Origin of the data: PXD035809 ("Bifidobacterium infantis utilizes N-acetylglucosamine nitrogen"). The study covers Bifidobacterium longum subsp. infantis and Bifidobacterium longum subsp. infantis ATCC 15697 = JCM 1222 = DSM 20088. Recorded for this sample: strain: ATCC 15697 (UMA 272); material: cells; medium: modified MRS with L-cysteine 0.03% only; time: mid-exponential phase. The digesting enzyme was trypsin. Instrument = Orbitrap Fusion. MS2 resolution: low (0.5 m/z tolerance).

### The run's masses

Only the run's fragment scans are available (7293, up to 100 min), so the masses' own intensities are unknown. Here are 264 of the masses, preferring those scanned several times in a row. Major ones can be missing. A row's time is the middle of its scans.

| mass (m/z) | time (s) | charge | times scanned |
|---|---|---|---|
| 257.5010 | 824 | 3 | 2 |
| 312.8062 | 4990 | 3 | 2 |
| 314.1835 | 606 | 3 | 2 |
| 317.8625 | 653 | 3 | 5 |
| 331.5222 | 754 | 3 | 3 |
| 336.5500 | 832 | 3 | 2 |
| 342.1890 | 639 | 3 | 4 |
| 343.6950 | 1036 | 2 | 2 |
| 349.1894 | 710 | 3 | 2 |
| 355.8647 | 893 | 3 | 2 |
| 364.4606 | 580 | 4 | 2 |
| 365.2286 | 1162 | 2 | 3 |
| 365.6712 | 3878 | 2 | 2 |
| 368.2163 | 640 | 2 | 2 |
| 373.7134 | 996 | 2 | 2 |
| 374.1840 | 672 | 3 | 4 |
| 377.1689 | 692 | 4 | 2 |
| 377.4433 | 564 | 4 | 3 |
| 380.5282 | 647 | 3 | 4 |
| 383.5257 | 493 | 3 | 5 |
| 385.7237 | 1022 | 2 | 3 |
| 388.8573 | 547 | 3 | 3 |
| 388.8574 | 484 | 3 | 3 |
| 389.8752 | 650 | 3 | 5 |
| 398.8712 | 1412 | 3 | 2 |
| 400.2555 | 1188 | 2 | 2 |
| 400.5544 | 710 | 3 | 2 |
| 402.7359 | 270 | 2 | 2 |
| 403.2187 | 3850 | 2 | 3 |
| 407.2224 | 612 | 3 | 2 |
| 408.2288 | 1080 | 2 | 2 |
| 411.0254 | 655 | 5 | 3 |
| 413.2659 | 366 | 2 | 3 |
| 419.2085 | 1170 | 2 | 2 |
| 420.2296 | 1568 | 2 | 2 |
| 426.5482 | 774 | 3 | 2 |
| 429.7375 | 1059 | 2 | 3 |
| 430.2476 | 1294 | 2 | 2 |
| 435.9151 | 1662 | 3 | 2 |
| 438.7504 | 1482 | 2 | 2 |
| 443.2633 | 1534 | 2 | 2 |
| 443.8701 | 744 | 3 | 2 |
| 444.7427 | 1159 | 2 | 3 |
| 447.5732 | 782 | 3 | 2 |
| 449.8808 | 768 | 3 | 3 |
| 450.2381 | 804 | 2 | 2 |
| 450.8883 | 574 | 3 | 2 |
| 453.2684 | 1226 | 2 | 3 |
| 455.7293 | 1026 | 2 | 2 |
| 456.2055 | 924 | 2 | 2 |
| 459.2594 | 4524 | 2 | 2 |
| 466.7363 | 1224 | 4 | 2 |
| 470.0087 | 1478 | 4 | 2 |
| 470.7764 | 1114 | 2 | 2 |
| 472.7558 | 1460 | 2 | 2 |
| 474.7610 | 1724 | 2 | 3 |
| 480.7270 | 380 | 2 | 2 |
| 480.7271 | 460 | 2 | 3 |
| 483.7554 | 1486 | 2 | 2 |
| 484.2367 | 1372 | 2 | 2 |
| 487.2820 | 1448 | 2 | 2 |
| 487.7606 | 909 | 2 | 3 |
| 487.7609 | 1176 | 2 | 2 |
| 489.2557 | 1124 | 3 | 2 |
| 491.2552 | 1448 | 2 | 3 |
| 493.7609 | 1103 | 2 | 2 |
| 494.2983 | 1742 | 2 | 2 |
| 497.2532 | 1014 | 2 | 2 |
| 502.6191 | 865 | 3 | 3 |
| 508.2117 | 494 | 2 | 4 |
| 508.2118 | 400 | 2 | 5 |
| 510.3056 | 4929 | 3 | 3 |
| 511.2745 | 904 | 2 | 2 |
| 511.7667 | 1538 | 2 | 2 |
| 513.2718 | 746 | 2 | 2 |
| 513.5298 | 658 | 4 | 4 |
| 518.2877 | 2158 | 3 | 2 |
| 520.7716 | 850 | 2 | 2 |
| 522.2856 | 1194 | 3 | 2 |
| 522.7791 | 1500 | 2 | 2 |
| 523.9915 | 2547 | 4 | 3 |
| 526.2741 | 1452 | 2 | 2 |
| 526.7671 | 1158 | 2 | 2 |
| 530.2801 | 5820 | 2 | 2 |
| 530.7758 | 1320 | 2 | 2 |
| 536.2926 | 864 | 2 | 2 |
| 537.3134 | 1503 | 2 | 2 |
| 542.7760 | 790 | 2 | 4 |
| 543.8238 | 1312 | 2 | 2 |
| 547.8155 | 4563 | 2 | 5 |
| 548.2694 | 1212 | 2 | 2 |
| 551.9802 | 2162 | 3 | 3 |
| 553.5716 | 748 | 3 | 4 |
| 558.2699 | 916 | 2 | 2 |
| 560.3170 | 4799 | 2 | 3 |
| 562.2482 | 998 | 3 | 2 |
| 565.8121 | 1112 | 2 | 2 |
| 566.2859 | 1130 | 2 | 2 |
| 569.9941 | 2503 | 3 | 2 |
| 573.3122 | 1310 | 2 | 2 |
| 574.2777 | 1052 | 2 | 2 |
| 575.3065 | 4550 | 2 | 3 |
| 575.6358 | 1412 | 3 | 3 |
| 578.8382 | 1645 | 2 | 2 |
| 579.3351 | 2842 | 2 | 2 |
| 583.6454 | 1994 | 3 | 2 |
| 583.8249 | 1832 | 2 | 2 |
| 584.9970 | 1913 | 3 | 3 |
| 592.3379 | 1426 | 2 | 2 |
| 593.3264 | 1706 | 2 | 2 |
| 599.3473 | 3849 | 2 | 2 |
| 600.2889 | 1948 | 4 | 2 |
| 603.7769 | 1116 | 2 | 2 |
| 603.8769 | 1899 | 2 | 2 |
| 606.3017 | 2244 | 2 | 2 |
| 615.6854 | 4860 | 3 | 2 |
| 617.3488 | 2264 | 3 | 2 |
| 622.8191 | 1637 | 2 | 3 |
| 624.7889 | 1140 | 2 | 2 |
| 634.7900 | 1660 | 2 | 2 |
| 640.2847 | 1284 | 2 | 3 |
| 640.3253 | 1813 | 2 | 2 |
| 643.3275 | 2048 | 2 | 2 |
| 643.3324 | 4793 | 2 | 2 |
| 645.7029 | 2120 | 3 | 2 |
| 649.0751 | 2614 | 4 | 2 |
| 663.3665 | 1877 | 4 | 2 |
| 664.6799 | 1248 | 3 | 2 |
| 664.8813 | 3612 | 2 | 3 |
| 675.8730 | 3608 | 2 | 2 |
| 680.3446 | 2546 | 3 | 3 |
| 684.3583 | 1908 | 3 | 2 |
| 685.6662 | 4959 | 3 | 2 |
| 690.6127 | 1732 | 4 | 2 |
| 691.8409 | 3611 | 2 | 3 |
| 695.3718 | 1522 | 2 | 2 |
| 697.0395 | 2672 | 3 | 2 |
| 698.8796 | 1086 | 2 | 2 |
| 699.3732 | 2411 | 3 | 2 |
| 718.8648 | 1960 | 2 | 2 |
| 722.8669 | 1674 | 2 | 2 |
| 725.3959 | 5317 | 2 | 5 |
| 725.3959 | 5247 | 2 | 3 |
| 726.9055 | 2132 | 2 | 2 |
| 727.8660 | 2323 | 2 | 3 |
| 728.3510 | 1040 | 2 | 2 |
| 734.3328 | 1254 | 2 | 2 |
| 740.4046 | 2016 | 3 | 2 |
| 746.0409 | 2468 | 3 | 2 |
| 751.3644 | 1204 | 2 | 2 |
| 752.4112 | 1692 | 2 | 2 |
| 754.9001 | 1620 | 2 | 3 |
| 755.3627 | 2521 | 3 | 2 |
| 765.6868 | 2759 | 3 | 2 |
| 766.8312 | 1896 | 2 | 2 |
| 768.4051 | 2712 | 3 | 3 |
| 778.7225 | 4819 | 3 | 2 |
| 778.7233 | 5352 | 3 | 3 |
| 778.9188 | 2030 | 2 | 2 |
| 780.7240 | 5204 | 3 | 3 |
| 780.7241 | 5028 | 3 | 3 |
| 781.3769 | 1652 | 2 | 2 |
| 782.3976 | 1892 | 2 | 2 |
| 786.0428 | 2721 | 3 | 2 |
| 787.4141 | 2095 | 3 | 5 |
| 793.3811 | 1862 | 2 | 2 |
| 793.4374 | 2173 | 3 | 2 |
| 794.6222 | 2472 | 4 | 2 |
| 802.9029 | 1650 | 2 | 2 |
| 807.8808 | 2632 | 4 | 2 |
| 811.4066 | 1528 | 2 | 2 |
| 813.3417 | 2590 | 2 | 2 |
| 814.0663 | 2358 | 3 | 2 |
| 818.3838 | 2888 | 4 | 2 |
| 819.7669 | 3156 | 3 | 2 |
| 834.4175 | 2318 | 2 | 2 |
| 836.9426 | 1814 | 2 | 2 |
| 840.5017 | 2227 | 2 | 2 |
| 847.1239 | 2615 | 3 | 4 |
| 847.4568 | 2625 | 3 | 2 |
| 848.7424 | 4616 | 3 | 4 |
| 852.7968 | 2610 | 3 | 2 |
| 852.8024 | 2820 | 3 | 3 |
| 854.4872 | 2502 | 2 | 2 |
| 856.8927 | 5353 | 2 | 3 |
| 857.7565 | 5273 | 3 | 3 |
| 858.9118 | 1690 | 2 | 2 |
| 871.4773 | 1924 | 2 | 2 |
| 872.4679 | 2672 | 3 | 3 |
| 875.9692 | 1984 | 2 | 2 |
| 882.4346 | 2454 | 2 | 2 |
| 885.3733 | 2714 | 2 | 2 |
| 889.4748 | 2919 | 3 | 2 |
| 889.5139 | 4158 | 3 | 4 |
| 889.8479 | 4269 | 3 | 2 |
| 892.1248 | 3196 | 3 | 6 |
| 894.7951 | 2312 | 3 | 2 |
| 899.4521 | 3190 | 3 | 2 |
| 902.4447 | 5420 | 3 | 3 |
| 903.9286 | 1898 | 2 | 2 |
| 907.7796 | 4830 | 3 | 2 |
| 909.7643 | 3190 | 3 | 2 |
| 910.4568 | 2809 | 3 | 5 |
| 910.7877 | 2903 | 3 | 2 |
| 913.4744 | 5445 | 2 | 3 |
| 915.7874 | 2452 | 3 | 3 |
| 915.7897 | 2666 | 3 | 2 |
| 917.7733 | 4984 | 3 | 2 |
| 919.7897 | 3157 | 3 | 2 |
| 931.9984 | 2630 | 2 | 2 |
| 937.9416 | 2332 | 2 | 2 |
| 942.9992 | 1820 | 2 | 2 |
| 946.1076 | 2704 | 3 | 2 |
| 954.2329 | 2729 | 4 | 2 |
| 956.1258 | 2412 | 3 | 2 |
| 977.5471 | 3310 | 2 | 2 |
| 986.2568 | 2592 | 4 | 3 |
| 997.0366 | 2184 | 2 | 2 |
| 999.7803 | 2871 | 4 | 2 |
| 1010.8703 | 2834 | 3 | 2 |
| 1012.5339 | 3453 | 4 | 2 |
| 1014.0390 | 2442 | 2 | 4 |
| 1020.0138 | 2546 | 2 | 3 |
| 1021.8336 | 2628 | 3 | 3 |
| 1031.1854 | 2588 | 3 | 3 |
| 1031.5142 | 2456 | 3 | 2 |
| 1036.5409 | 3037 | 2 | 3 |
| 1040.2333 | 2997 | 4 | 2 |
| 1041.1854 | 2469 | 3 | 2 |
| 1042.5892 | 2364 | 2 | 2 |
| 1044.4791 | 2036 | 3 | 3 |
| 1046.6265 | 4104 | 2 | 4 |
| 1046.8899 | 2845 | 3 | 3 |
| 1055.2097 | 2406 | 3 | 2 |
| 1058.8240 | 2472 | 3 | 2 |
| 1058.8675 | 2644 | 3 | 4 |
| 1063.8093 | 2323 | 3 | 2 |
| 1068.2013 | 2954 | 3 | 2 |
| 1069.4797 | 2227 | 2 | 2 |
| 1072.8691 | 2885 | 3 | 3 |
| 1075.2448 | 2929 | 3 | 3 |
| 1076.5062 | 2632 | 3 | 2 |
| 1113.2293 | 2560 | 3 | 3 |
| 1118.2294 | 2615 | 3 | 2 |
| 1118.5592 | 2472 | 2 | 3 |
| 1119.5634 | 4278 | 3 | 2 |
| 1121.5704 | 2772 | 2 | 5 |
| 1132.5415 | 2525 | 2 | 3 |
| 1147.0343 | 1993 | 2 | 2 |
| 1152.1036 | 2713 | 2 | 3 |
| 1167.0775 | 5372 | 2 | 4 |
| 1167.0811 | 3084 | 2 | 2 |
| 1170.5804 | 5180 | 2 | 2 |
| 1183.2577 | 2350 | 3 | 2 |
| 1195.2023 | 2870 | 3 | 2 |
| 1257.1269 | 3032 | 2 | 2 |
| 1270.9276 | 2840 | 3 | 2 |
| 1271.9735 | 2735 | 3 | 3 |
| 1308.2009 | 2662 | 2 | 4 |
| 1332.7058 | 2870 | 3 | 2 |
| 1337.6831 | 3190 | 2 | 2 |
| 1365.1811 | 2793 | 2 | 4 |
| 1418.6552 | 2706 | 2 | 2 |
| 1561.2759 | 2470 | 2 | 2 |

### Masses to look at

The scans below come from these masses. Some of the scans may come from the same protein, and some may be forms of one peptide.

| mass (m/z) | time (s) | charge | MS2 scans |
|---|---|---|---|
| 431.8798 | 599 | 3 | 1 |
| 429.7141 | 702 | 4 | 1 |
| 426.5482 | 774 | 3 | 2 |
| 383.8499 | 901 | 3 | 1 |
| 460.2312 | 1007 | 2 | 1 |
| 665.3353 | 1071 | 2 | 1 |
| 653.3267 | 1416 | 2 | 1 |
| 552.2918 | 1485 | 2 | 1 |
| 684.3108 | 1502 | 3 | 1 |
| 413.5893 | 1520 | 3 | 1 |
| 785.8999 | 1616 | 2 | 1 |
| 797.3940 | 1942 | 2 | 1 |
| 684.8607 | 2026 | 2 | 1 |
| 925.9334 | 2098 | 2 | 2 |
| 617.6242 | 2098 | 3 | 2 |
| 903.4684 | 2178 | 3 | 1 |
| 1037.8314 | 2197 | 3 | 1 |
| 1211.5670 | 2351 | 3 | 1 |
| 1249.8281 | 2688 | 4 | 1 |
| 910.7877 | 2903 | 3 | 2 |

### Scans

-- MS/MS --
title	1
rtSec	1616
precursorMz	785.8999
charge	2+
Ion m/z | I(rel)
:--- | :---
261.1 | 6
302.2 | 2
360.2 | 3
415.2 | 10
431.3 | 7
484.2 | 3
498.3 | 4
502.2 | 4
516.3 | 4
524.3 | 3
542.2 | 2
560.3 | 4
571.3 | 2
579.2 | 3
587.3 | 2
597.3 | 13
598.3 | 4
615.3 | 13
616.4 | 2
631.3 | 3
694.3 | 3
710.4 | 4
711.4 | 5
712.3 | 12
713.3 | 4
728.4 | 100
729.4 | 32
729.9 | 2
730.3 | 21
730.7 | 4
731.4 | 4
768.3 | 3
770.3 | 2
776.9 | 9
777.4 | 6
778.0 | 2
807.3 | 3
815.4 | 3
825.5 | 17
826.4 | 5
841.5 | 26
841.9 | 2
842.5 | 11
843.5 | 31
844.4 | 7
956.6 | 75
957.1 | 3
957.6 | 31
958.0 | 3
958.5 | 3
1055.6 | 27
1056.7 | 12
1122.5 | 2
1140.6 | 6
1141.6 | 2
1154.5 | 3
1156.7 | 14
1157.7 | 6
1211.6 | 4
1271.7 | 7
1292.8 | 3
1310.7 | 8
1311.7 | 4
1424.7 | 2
Candidate: IGEDTVDLPAEAVNK (99%)
Interpreted peaks: 728.4 = y7, 956.6 = y9, 729.4 = y7 isotope, 843.5 = b8, 1055.6 = y10, 841.5 = y8, 825.5 = b8-H2O, 1156.7 = y11, 615.3 = b6, 597.3 = b6-H2O, 1056.7 = y10 isotope, 712.3 = b7-H2O, 415.2 = b4, 776.9 = precursor-H2O^2+, 1310.7 = b13, 431.3 = y4, 844.4 = b8 isotope, 1271.7 = y12, 1157.7 = y11 isotope, 1140.6 = b11, 261.1 = y2, 826.4 = b8-H2O isotope, 711.4 = y7-NH3, 1311.7 = b13 isotope, 516.3 = b5, 713.3 = b7-H2O isotope, 498.3 = b5-H2O, 560.3 = y5, 710.4 = y7-H2O, 1211.6 = b12, 815.4 = a8, 360.2 = y3, 631.3 = y6, 1292.8 = b13-H2O, 1141.6 = b11 isotope, 616.4 = b6 isotope, 587.3 = a6, 1424.7 = b14

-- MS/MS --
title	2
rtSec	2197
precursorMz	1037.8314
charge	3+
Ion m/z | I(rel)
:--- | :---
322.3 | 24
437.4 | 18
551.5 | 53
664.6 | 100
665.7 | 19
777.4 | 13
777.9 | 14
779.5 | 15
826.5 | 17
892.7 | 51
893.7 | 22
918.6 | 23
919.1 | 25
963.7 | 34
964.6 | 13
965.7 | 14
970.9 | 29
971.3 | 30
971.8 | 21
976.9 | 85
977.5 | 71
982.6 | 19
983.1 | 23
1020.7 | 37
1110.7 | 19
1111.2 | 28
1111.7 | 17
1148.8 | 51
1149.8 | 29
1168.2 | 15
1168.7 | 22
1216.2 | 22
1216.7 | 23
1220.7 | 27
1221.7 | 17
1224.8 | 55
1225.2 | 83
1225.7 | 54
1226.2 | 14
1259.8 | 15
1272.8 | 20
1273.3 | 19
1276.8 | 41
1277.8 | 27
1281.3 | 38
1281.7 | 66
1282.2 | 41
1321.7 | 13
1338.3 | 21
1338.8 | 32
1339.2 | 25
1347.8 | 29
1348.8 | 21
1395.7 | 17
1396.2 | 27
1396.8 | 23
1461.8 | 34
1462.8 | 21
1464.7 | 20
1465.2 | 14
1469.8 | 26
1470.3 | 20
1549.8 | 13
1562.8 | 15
Candidate: AIPGHESDGVAWTDLTNAQQQDILNDFR (99%)
Interpreted peaks: 664.6 = y5, 976.9 = y26^3+, 1224.8 = b23^2+, 551.5 = y4, 892.7 = y7, 1148.8 = y9, 1276.8 = y10, 1281.3 = b24^2+, 1020.7 = y8, 1461.8 = y12, 963.7 = b10, 1347.8 = y11, 1149.8 = y9 isotope, 1220.7 = b12, 1277.8 = y10 isotope, 322.3 = y2, 918.6 = b18^2+, 893.7 = y7 isotope, 1462.8 = y12 isotope, 1338.3 = b25^2+, 1348.8 = y11 isotope, 1110.7 = b21^2+, 982.6 = b19^2+, 665.7 = y5 isotope, 437.4 = y3, 1395.7 = b26^2+, 1221.7 = b12 isotope, 1168.2 = b22^2+, 1562.8 = y13, 1259.8 = y10-NH3, 777.9 = y6, 1321.7 = b13, 964.6 = b10 isotope, 1549.8 = b15

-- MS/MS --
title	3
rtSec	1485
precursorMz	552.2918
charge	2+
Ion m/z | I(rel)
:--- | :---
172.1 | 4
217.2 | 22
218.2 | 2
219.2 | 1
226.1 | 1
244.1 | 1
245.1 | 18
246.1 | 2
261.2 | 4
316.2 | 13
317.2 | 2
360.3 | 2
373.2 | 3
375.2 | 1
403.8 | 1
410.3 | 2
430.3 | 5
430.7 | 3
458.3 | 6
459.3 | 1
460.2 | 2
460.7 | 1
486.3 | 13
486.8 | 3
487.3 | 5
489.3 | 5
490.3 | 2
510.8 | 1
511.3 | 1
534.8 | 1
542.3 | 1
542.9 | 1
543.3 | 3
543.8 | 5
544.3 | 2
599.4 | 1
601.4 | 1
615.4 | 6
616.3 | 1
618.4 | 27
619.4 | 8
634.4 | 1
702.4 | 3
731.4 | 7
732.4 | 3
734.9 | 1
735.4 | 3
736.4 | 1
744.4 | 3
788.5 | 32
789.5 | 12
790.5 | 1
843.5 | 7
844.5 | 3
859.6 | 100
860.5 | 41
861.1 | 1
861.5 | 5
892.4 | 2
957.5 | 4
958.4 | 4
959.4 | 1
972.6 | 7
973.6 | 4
Candidate: MLAGLEEVNK (99%)
Interpreted peaks: 859.6 = y8, 860.5 = y8 isotope, 788.5 = y7, 618.4 = y5, 217.2 = a2, 245.1 = b2, 486.3 = b5, 316.2 = b3, 789.5 = y7 isotope, 619.4 = y5 isotope, 731.4 = y6, 843.5 = b8, 972.6 = y9, 615.4 = b6, 458.3 = a5, 430.3 = y8^2+, 489.3 = y4, 957.5 = b9, 261.2 = y2, 973.6 = y9 isotope, 543.3 = precursor-H2O^2+, 373.2 = b4, 744.4 = b7, 486.8 = y9^2+, 844.5 = b8 isotope, 732.4 = y6 isotope, 360.3 = y3, 616.3 = b6 isotope

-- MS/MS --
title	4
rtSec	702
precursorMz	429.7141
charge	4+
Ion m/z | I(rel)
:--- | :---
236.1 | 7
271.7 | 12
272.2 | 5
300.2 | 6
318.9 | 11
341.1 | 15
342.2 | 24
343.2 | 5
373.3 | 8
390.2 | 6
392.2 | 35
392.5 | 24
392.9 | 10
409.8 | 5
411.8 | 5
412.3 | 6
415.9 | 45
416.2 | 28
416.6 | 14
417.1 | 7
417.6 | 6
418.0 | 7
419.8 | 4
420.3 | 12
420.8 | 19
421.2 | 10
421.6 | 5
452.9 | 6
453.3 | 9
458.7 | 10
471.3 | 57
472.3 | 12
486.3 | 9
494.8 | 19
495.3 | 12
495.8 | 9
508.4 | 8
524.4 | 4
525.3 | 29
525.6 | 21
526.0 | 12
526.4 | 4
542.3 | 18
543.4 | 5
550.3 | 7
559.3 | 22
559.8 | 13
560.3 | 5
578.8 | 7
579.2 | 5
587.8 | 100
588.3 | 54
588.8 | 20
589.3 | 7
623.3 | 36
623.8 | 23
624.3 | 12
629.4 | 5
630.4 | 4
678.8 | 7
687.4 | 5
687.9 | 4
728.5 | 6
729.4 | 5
Candidate: KAAAEAGEENGKEHFK (99%)
Interpreted peaks: 587.8 = y10^2+, 471.3 = b5, 415.9 = y11^3+, 623.3 = y11^2+, 392.2 = y10^3+, 525.3 = b6-NH3, 342.2 = b4, 559.3 = y9^2+, 494.8 = y8^2+, 542.3 = b6, 420.3 = b9-H2O^2+, 472.3 = b5 isotope, 687.9 = y12^2+

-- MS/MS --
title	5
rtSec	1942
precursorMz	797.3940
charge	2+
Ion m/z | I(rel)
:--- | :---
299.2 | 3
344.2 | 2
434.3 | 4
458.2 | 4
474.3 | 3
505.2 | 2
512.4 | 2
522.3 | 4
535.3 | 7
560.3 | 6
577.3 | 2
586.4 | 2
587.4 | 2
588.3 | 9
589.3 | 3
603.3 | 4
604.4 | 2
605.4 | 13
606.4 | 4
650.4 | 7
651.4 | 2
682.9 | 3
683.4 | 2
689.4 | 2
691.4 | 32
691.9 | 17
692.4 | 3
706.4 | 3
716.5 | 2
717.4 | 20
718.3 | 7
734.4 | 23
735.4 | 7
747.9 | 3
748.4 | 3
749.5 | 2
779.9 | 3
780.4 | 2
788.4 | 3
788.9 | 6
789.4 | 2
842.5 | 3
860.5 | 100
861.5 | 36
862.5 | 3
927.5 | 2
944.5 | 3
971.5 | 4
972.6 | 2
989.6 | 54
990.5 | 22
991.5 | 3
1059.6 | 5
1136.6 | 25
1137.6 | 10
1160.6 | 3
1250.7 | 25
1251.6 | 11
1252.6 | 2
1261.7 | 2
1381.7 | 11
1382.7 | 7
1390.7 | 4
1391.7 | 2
Candidate: VLMNFEPLDTTEGK (99%)
Interpreted peaks: 860.5 = y8, 989.6 = y9, 861.5 = y8 isotope, 691.4 = y12^2+, 1250.7 = y11, 1136.6 = y10, 734.4 = b6, 990.5 = y9 isotope, 717.4 = b6-NH3, 605.4 = b5, 1381.7 = y12, 1251.6 = y11 isotope, 1137.6 = y10 isotope, 588.3 = b5-NH3, 535.3 = y5, 718.3 = b6-NH3 isotope, 650.4 = y6, 1382.7 = y12 isotope, 735.4 = b6 isotope, 1059.6 = b9, 971.5 = y9-H2O, 1390.7 = b12, 458.2 = b4, 434.3 = y4, 606.4 = b5 isotope, 706.4 = a6, 944.5 = b8, 788.4 = precursor-H2O^2+, 842.5 = y8-H2O, 747.9 = y13^2+, 1160.6 = b10, 589.3 = b5-NH3 isotope, 577.3 = a5, 716.5 = b6-H2O, 927.5 = b8-NH3, 651.4 = y6 isotope, 1261.7 = b11, 1391.7 = b12 isotope

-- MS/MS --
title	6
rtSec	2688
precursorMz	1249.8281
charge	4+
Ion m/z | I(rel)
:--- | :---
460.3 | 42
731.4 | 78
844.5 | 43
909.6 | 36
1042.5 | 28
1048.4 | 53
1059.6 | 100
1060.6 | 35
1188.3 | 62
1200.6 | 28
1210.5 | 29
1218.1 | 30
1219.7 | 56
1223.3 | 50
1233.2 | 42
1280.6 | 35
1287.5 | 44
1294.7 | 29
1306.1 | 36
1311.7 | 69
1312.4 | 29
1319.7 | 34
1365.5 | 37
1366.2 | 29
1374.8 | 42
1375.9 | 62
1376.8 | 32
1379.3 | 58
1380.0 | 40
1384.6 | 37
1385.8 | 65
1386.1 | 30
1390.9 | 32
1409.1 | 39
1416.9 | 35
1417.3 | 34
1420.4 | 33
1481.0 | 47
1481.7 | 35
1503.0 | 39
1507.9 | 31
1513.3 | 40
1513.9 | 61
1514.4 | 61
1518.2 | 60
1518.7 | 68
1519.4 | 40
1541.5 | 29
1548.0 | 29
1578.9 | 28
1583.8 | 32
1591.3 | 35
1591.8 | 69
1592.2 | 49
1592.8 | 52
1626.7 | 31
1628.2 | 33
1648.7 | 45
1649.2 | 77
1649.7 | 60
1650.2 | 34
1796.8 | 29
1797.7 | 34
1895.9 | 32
Candidate: unidentified

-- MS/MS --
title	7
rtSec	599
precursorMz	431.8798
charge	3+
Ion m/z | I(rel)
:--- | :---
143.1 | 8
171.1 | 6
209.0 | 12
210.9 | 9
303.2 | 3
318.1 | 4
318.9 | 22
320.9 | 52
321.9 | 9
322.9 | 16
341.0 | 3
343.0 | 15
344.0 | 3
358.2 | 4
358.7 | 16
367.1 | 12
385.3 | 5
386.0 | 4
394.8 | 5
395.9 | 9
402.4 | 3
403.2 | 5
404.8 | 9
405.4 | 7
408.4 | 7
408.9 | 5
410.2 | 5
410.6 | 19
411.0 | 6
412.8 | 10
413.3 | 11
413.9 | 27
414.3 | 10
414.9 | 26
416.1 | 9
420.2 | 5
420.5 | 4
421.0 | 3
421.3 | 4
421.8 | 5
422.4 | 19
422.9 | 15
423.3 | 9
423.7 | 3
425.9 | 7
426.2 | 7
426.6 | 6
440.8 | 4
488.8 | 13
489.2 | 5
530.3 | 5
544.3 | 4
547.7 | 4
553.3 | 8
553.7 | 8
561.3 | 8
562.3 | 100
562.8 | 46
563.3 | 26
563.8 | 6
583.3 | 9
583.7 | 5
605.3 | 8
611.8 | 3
Candidate: not identified

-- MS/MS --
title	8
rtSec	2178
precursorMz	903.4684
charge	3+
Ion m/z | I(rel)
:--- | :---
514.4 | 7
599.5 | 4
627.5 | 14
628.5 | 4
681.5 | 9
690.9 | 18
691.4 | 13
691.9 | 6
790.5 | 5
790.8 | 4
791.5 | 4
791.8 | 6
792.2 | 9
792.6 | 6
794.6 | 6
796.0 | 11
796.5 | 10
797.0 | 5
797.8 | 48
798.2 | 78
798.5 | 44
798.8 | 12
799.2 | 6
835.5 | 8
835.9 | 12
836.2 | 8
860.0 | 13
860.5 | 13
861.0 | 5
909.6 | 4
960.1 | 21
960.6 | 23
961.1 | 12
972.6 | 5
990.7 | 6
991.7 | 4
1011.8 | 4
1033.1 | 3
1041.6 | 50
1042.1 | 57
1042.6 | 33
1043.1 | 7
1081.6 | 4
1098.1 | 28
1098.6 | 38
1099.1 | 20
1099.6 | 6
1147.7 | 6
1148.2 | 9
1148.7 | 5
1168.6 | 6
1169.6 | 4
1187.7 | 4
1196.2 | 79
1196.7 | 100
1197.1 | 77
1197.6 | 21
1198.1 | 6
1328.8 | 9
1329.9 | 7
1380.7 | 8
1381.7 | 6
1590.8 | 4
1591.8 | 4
Candidate: FGLPVIYTVKPLPDSGDDLANYEGK (99%)
Interpreted peaks: 1196.2 = y22^2+, 798.2 = y22^3+, 1041.6 = y19^2+, 1098.1 = y20^2+ or b21-H2O^2+, 960.1 = y18^2+, 690.9 = y13^2+, 627.5 = b6, 860.0 = y16^2+, 796.0 = y15^2+, 1328.8 = b12, 681.5 = y6, 1380.7 = y13, 514.4 = b5, 1329.9 = b12 isotope, 1381.7 = y13 isotope, 1168.6 = y11, 990.7 = b9, 794.6 = y7, 1147.7 = y21^2+, 972.6 = b9-H2O, 790.5 = b7, 628.5 = b6 isotope, 1590.8 = y15, 991.7 = b9 isotope, 1169.6 = y11 isotope, 1081.6 = y10, 1591.8 = y15 isotope

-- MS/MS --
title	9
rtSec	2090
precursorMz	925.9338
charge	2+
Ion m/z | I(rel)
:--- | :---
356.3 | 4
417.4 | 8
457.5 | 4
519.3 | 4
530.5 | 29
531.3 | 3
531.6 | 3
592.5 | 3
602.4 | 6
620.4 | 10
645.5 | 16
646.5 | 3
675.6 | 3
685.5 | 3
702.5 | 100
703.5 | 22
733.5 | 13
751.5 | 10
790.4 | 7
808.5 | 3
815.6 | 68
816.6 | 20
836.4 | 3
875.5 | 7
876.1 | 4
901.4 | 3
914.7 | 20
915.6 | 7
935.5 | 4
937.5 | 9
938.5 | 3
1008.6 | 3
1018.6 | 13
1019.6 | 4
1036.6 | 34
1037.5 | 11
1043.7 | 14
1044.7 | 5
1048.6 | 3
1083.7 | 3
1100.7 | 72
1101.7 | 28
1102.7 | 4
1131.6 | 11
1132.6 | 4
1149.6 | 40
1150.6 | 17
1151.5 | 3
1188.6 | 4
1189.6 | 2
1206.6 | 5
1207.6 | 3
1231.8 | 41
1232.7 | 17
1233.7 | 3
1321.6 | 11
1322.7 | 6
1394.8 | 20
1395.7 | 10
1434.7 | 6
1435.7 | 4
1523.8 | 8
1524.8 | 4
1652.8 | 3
Candidate: TPEEYMGEVIGDLNQR (99%)
Interpreted peaks: 702.5 = y6, 1100.7 = y10, 815.6 = y7, 1231.8 = y11, 1149.6 = b10, 1036.6 = b9, 530.5 = y4, 1101.7 = y10 isotope, 703.5 = y6 isotope, 1394.8 = y12, 816.6 = y7 isotope, 914.7 = y8, 1150.6 = b10 isotope, 1232.7 = y11 isotope, 645.5 = y5, 1043.7 = y9, 733.5 = b6-H2O, 1018.6 = b9-H2O, 1037.5 = b9 isotope, 1321.6 = b12, 1131.6 = b10-H2O, 751.5 = b6, 1395.7 = y12 isotope, 620.4 = b5, 937.5 = b8, 1523.8 = y13, 417.4 = y3, 790.4 = b7-H2O, 915.6 = y8 isotope, 875.5 = y15^2+, 602.4 = b5-H2O, 1434.7 = b13, 1322.7 = b12 isotope, 1044.7 = y9 isotope, 1206.6 = b11, 1524.8 = y13 isotope, 1188.6 = b11-H2O, 1132.6 = b10-H2O isotope, 1435.7 = b13 isotope, 457.5 = b4, 592.5 = a5, 685.5 = y6-NH3, 1652.8 = y14, 1008.6 = a9, 808.5 = b7, 646.5 = y5 isotope, 531.3 = y4 isotope, 938.5 = b8 isotope, 1083.7 = y10-NH3, 1207.6 = b11 isotope, 1189.6 = b11-H2O isotope

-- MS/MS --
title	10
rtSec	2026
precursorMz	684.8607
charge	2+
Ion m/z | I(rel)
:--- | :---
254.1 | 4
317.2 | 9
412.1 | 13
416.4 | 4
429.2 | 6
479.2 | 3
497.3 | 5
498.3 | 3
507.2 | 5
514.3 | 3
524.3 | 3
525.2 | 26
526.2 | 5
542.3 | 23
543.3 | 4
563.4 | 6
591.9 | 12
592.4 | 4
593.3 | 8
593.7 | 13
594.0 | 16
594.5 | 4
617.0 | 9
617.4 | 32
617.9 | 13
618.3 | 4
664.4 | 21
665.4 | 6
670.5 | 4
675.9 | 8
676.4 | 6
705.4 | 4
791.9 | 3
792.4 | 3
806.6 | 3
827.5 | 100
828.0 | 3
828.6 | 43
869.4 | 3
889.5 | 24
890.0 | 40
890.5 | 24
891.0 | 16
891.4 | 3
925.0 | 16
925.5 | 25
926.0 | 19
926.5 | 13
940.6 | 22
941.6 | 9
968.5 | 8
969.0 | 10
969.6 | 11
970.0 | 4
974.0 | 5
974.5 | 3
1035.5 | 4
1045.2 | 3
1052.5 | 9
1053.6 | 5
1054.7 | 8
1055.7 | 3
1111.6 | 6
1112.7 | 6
Candidate: ADAGNIYTFVGLK (99%)
Interpreted peaks: 827.5 = y7, 525.2 = b6-NH3, 925.5 = a9, 542.3 = b6, 940.6 = y8, 664.4 = y6, 412.1 = b5-NH3, 591.9 = y11^2+, 941.6 = y8 isotope, 317.2 = y3, 1052.5 = b10, 1054.7 = y9, 675.9 = precursor-H2O^2+, 1111.6 = y10, 429.2 = b5, 563.4 = y5, 665.4 = y6 isotope, 1112.7 = y10 isotope, 1053.6 = b10 isotope, 526.2 = b6-NH3 isotope, 416.4 = y4, 543.3 = b6 isotope, 1035.5 = b10-NH3, 705.4 = b7, 514.3 = a6, 1055.7 = y9 isotope, 524.3 = b6-H2O

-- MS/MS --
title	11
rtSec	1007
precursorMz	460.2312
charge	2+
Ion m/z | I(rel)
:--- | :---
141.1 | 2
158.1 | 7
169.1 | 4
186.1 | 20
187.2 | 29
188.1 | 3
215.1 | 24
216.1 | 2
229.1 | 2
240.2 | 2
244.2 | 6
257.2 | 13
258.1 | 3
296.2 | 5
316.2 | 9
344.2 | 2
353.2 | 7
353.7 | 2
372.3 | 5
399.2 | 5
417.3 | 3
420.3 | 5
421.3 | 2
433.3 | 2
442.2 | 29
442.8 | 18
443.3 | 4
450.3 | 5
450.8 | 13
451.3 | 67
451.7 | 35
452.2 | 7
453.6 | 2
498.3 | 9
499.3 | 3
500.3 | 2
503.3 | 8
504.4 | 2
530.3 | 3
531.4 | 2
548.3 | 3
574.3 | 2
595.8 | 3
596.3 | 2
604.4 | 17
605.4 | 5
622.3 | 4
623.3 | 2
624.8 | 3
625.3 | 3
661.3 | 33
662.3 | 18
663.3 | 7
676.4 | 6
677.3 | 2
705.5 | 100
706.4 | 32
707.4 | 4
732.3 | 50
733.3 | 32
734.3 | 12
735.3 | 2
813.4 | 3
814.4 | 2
Candidate: DVTTMQPK (99%)
Interpreted peaks: 705.5 = y6, 451.3 = precursor-H2O^2+, 706.4 = y6 isotope, 187.2 = a2, 215.1 = b2, 604.4 = y5, 316.2 = b3, 503.3 = y4, 353.2 = y6^2+, 676.4 = b6, 244.2 = y2, 605.4 = y5 isotope, 372.3 = y3, 399.2 = b4-H2O, 548.3 = b5, 417.3 = b4, 530.3 = b5-H2O, 504.4 = y4 isotope, 677.3 = b6 isotope

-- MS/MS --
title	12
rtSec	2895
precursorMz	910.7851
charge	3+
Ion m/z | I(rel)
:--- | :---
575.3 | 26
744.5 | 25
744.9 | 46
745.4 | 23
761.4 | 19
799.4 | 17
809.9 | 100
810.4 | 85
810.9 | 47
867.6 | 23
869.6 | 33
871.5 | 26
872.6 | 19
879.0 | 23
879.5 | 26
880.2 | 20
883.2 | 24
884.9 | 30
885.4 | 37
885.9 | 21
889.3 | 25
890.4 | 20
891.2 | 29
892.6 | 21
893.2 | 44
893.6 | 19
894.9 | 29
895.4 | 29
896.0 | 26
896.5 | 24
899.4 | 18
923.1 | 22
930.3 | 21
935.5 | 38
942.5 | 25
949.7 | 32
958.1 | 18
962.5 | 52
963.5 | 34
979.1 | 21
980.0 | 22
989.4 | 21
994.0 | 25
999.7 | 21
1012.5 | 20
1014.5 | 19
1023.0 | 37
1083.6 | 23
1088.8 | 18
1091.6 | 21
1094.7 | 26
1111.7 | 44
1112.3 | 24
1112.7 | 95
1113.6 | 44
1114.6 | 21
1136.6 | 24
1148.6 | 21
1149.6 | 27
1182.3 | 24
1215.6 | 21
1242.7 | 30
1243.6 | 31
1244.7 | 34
Candidate: unidentified

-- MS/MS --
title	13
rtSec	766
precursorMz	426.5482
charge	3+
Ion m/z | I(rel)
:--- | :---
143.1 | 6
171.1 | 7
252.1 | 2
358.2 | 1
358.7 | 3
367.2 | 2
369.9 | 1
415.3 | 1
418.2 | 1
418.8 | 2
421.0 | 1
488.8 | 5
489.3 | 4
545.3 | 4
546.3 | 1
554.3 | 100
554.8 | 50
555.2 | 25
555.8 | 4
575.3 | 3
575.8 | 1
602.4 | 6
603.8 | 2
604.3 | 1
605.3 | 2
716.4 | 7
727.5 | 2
Candidate: no peptide assigned

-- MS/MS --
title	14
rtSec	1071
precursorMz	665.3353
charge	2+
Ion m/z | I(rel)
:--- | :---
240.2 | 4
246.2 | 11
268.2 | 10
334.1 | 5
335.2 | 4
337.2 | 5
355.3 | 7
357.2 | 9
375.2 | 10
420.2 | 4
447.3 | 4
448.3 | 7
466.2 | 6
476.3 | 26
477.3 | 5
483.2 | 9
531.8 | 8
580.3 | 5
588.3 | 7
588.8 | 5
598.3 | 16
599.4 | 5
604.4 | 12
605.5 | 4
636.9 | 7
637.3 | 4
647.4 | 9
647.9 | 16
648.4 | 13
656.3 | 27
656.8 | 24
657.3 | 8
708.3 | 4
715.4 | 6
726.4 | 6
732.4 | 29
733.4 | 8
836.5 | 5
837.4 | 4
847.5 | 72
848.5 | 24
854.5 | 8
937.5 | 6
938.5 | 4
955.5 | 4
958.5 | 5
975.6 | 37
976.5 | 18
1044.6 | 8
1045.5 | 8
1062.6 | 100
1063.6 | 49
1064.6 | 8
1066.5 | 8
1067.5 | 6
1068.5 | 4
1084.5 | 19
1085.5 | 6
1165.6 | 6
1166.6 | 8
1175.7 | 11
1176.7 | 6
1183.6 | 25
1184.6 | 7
Candidate: GPLSQDQQTEVK (99%)
Interpreted peaks: 1062.6 = y9, 847.5 = y7, 1063.6 = y9 isotope, 975.6 = y8, 732.4 = y6, 656.3 = precursor-H2O^2+, 476.3 = y4, 1183.6 = b11, 848.5 = y7 isotope, 1084.5 = b10, 976.5 = y8 isotope, 598.3 = b6, 604.4 = y5, 1175.7 = y10, 246.2 = y2, 268.2 = b3, 375.2 = y3, 357.2 = y3-H2O, 483.2 = b5, 1166.6 = b11-NH3, 531.8 = y9^2+, 1044.6 = y9-H2O, 1066.5 = b10-H2O, 733.4 = y6 isotope, 854.5 = b8, 1184.6 = b11 isotope, 355.3 = b4, 636.9 = y11^2+, 715.4 = y6-NH3, 1085.5 = b10 isotope, 1165.6 = b11-H2O, 1176.7 = y10 isotope, 726.4 = b7, 466.2 = b5-NH3, 937.5 = b9-H2O, 836.5 = b8-H2O, 958.5 = y8-NH3, 477.3 = y4 isotope, 337.2 = b4-H2O, 580.3 = b6-H2O, 599.4 = b6 isotope, 955.5 = b9, 240.2 = a3, 605.5 = y5 isotope, 708.3 = b7-H2O

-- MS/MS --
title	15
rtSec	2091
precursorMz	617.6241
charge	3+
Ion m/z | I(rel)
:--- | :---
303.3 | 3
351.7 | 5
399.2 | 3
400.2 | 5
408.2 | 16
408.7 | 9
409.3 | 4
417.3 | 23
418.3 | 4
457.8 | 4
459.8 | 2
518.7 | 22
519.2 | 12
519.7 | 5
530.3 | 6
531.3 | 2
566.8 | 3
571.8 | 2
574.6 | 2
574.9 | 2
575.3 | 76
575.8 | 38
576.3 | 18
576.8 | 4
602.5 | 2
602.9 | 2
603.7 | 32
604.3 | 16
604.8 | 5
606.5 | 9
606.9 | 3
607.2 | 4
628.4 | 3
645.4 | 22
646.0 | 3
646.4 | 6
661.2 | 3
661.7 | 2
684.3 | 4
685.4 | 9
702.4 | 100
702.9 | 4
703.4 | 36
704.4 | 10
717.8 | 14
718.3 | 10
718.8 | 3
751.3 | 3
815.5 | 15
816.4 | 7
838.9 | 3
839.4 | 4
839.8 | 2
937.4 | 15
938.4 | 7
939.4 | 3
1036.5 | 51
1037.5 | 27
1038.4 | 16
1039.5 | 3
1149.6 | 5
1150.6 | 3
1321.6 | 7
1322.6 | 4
The same neutral mass as scan 9, in a different charge state and at about the same time. The peaks in common include scan 9's b9, b10, b12, y3, y4, y5, y6 and y7.
Candidate: TPEEYMGEVIGDLNQR (99%)
Interpreted peaks: 702.4 = y6, 575.3 = b10^2+, 1036.5 = b9, 603.7 = b11^2+, 1037.5 = b9 isotope, 417.3 = y3, 518.7 = b9^2+, 645.4 = y5, 408.2 = y7^2+, 815.5 = y7, 937.4 = b8, 717.8 = b13^2+, 685.4 = y6-NH3, 938.4 = b8 isotope, 816.4 = y7 isotope, 1321.6 = b12, 530.3 = y4, 351.7 = y6^2+, 1149.6 = b10, 400.2 = y3-NH3, 457.8 = y8^2+, 418.3 = y3 isotope, 684.3 = y6-H2O, 1322.6 = b12 isotope, 1150.6 = b10 isotope, 751.3 = b6, 628.4 = y5-NH3, 303.3 = y2, 838.9 = b15^2+, 531.3 = y4 isotope

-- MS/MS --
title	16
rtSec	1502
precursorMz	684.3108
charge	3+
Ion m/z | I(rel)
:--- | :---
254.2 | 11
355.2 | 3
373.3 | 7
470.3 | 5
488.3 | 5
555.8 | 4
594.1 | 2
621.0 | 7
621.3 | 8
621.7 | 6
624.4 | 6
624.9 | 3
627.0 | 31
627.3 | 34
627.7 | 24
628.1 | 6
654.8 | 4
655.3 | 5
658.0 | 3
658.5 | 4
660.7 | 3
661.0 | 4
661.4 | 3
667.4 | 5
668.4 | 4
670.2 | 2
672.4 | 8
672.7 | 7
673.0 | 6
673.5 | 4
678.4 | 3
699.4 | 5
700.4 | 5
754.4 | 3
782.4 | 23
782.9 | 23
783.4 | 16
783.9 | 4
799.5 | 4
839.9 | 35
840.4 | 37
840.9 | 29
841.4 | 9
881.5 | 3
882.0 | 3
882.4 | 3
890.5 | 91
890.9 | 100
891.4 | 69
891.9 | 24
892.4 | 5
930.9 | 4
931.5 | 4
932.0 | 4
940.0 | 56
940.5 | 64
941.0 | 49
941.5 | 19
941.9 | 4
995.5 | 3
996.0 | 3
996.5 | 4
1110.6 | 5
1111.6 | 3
Candidate: ATVTDGQMHPVDSSEMAFK (99%)
Interpreted peaks: 890.5 = y16^2+, 940.0 = y17^2+, 839.9 = y15^2+, 627.0 = b12^2+, 782.4 = y14^2+ or y7-NH3, 254.2 = b3-H2O, 373.3 = b4, 624.4 = y11^2+, 1110.6 = y10, 488.3 = b5, 470.3 = b5-H2O, 799.5 = y7, 555.8 = y10^2+, 1111.6 = y10 isotope, 355.2 = b4-H2O

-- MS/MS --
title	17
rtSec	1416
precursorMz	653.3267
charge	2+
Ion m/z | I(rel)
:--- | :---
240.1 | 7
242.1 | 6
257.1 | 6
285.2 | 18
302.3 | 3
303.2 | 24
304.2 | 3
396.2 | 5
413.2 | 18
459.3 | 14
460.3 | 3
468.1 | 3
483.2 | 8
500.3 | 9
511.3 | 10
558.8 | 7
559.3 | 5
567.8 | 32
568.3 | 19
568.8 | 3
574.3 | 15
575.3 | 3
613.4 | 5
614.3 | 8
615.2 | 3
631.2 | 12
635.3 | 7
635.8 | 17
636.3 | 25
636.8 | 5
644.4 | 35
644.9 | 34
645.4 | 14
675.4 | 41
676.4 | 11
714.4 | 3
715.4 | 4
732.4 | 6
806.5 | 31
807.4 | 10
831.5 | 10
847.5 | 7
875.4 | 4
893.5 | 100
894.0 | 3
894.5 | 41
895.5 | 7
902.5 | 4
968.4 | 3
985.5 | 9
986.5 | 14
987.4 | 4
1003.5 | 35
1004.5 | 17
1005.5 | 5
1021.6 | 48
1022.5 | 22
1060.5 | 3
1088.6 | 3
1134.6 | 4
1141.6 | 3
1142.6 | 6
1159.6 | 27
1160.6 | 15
Candidate: GNIQSMTDGVGVK (99%)
Interpreted peaks: 893.5 = y9, 1021.6 = y10, 675.4 = y7, 1003.5 = b10, 644.4 = precursor-H2O^2+, 567.8 = y11^2+, 806.5 = y8, 1159.6 = b12, 303.2 = y3, 1022.5 = y10 isotope, 285.2 = b3, 413.2 = b4, 1004.5 = b10 isotope, 574.3 = y6, 1160.6 = b12 isotope, 459.3 = y5, 986.5 = b10-NH3, 631.2 = b6, 676.4 = y7 isotope, 511.3 = y10^2+, 807.4 = y8 isotope, 500.3 = b5, 985.5 = b10-H2O, 483.2 = b5-NH3, 614.3 = b6-NH3, 847.5 = b8, 257.1 = a3, 732.4 = b7, 1142.6 = b12-NH3, 613.4 = b6-H2O, 396.2 = b4-NH3, 875.4 = y9-H2O, 987.4 = b10-NH3 isotope, 1134.6 = y11, 715.4 = b7-NH3, 1141.6 = b12-H2O, 1060.5 = b11, 575.3 = y6 isotope, 460.3 = y5 isotope, 714.4 = b7-H2O, 615.2 = b6-NH3 isotope

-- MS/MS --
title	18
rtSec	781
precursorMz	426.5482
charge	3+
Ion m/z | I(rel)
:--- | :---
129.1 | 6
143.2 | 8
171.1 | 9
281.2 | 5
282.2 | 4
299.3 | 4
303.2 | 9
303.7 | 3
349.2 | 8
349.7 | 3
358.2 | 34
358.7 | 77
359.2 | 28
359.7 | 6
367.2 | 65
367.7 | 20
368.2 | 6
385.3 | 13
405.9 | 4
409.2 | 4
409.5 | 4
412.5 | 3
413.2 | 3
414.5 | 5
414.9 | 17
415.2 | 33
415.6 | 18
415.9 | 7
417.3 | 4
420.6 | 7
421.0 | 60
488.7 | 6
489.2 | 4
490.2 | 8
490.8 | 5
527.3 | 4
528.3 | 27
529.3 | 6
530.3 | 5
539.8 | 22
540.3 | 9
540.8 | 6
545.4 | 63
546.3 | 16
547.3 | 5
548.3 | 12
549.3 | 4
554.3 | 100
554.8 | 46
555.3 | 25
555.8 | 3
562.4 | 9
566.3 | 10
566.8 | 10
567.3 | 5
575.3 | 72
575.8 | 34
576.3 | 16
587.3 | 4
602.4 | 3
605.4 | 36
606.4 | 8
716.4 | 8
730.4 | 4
Candidate: KAVMDQGYTHK (99%)
Interpreted peaks: 575.3 = y10^2+, 367.2 = y6^2+, 545.4 = b5, 421.0 = precursor-H2O^3+, 605.4 = y5, 539.8 = y9^2+, 546.3 = b5 isotope, 385.3 = y3, 548.3 = y4, 566.3 = b10^2+ or y10-H2O^2+, 303.2 = y5^2+, 606.4 = y5 isotope, 716.4 = y6-NH3, 490.2 = y8^2+, 549.3 = y4 isotope, 299.3 = b3, 730.4 = b7

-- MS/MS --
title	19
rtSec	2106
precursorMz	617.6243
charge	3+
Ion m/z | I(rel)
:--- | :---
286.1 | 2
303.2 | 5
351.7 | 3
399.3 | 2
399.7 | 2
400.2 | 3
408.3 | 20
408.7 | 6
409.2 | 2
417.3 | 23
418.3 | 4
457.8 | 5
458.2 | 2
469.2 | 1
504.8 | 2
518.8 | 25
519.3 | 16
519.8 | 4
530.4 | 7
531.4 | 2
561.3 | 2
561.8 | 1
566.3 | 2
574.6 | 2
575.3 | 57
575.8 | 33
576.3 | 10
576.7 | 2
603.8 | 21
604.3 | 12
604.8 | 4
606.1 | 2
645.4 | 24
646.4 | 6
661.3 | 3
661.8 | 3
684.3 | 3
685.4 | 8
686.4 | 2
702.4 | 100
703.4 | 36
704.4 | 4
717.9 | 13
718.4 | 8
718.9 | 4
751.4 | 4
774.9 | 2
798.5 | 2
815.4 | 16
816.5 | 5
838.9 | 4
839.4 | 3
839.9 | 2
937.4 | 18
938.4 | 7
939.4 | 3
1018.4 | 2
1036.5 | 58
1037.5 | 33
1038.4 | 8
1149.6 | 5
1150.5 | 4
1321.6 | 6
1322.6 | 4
The same precursor as scan 15 and at about the same time. Shared peaks include that scan's y3, y4, y5, y6, y6^2+, y7, y7^2+ and y8^2+.
Candidate: TPEEYMGEVIGDLNQR (99%)
Interpreted peaks: 702.4 = y6, 1036.5 = b9, 575.3 = b10^2+, 703.4 = y6 isotope, 1037.5 = b9 isotope, 518.8 = b9^2+, 645.4 = y5, 417.3 = y3, 603.8 = b11^2+, 408.3 = y7^2+, 937.4 = b8, 815.4 = y7, 717.9 = b13^2+, 685.4 = y6-NH3, 530.4 = y4, 938.4 = b8 isotope, 646.4 = y5 isotope, 1321.6 = b12, 816.5 = y7 isotope, 1149.6 = b10, 457.8 = y8^2+, 303.2 = y2, 1322.6 = b12 isotope, 838.9 = b15^2+, 1150.5 = b10 isotope, 751.4 = b6, 418.3 = y3 isotope, 351.7 = y6^2+, 684.3 = y6-H2O, 661.3 = b12^2+, 400.2 = y3-NH3, 686.4 = y6-NH3 isotope, 399.3 = y3-H2O, 531.4 = y4 isotope

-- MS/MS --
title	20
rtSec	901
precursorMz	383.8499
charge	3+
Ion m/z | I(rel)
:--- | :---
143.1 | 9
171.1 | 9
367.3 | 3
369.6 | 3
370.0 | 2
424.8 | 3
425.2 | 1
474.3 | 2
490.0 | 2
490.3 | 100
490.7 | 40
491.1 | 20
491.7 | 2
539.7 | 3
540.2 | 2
Relative to scan 18, the neutral mass is about 128.09 Da lighter. Shared peaks include that scan's y8^2+ and y9^2+. Shifted by that mass: scan 18's b3 to 171.1 (b2 here).
Candidate: AVMDQGYTHK (90%)
Interpreted peaks: 490.3 = y8^2+, 143.1 = a2, 171.1 = b2, 539.7 = y9^2+

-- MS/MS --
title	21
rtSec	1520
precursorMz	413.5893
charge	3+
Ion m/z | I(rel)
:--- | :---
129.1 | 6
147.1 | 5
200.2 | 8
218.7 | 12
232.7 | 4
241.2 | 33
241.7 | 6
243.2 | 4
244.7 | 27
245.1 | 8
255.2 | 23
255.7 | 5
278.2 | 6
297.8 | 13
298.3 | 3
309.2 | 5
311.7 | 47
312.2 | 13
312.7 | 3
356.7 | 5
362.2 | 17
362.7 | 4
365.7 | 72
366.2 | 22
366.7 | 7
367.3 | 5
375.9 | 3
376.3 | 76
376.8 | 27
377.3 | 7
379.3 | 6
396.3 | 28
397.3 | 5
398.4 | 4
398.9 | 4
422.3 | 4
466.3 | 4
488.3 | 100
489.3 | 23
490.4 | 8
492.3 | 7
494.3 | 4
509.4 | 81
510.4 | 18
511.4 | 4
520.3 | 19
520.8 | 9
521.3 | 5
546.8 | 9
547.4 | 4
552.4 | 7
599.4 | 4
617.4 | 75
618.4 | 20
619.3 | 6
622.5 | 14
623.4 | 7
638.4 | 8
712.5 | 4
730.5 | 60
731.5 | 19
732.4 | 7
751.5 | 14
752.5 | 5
Candidate: AKPVILEPIMK (99%)
Interpreted peaks: 488.3 = y4, 509.4 = b5, 376.3 = b7^2+, 617.4 = y5, 365.7 = y6^2+, 730.5 = y6, 311.7 = b6^2+, 396.3 = b4, 244.7 = y4^2+, 489.3 = y4 isotope, 255.2 = b5^2+, 618.4 = y5 isotope, 520.3 = y9^2+, 731.5 = y6 isotope, 510.4 = b5 isotope, 751.5 = b7, 622.5 = b6, 546.8 = b10^2+, 200.2 = b2, 623.4 = b6 isotope, 379.3 = b4-NH3, 129.1 = y1-H2O, 278.2 = y2, 309.2 = y5^2+, 147.1 = y1, 397.3 = b4 isotope, 752.5 = b7 isotope, 422.3 = y7^2+, 712.5 = y6-H2O

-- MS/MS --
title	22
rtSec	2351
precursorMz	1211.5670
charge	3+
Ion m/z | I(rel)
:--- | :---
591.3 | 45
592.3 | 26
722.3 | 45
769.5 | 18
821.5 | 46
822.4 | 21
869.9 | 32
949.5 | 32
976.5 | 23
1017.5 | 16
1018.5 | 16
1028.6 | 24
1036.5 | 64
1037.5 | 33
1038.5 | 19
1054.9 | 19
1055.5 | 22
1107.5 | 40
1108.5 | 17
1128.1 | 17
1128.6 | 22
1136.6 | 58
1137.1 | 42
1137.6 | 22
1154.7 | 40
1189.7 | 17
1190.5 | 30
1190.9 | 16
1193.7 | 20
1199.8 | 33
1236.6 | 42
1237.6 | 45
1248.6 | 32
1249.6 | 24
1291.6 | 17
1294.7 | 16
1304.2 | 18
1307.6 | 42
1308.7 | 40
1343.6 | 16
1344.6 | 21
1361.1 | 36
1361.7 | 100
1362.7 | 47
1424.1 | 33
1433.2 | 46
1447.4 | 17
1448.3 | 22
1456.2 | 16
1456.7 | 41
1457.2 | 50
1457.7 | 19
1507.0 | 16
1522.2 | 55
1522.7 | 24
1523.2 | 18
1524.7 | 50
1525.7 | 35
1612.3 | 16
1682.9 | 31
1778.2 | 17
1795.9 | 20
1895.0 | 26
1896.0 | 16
Candidate: VVNVEDLGSDGYIYGTIVTDGSAAEASQVMSDQNK (99%)
Interpreted peaks: 1361.7 = b13, 1036.5 = y9, 1136.6 = y22^2+, 1524.7 = b14, 1362.7 = b13 isotope, 821.5 = y7, 591.3 = y5, 722.3 = y6, 1236.6 = y11, 1307.6 = y12, 1456.7 = b29^2+, 1154.7 = b23-H2O^2+, 1107.5 = y10, 1308.7 = y12 isotope, 1525.7 = b14 isotope, 1037.5 = y9 isotope, 869.9 = y17^2+, 949.5 = y8, 1248.6 = b12, 1682.9 = b16, 1895.0 = b18, 1522.7 = y15, 1028.6 = b10, 1249.6 = b12 isotope, 1344.6 = b13-NH3, 822.4 = y7 isotope, 1795.9 = b17, 1054.9 = y21^2+, 769.5 = b7, 1447.4 = b29-H2O^2+, 1108.5 = y10 isotope, 1343.6 = b13-H2O, 1896.0 = b18 isotope, 1017.5 = y20-H2O^2+

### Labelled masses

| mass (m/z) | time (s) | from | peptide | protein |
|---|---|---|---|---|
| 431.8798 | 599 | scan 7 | unlabelled | - |
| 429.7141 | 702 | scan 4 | KAAAEAGEENGKEHFK | DUF3710 domain-containing protein (A0A8U0LDZ9) |
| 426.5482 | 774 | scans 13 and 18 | KAVMDQGYTHK | fusA |
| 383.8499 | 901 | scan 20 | AVMDQGYTHK | fusA |
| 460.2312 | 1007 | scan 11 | DVTTMQPK | ABC transporter related (B7GPD4) |
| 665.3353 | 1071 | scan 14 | GPLSQDQQTEVK | DUF3710 domain-containing protein (A0A8U0LDZ9) |
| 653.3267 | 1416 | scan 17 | GNIQSMTDGVGVK | fusA |
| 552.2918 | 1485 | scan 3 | MLAGLEEVNK | ABC transporter related (B7GPD4) |
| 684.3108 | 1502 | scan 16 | ATVTDGQMHPVDSSEMAFK | fusA |
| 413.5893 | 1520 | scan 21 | AKPVILEPIMK | fusA |
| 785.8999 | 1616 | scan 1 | IGEDTVDLPAEAVNK | ABC transporter related (B7GPD4) |
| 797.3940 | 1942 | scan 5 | VLMNFEPLDTTEGK | fusA |
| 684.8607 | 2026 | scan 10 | ADAGNIYTFVGLK | fusA |
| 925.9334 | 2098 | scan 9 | TPEEYMGEVIGDLNQR | fusA |
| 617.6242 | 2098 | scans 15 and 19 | TPEEYMGEVIGDLNQR | fusA |
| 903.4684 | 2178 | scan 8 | FGLPVIYTVKPLPDSGDDLANYEGK | leuS |
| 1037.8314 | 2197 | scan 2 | AIPGHESDGVAWTDLTNAQQQDILNDFR | leuS |
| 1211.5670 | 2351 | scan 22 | VVNVEDLGSDGYIYGTIVTDGSAAEASQVMSDQNK | ABC transporter related (B7GPD4) |
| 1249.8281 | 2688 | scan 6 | unlabelled | - |
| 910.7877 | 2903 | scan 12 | unlabelled | - |

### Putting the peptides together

- Scans 1, 3, 11 and 22: 4 peptides of ABC transporter related (Blon_2475, B7GPD4). These scans cover residues 50-59, 68-75, 255-269 and 302-336 of its 375 residues.
- Scans 2 and 8: 2 peptides of Leucine--tRNA ligase (leuS, B7GQM8). These scans cover residues 206-233 and 456-480 of its 987 residues.
- Scans 4 and 14: 2 peptides of DUF3710 domain-containing protein (BIFLH664_01240, A0A8U0LDZ9). These scans cover residues 236-251 and 260-271 of its 284 residues.
- Scans 5, 9, 10, 15, 16, 17, 18, 19, 20 and 21: 8 peptides of Elongation factor G (fusA, Q8G5B6). These scans cover residues 380-392, 499-509, 521-534, 578-596, 610-620, 625-640 and 642-654 of its 707 residues.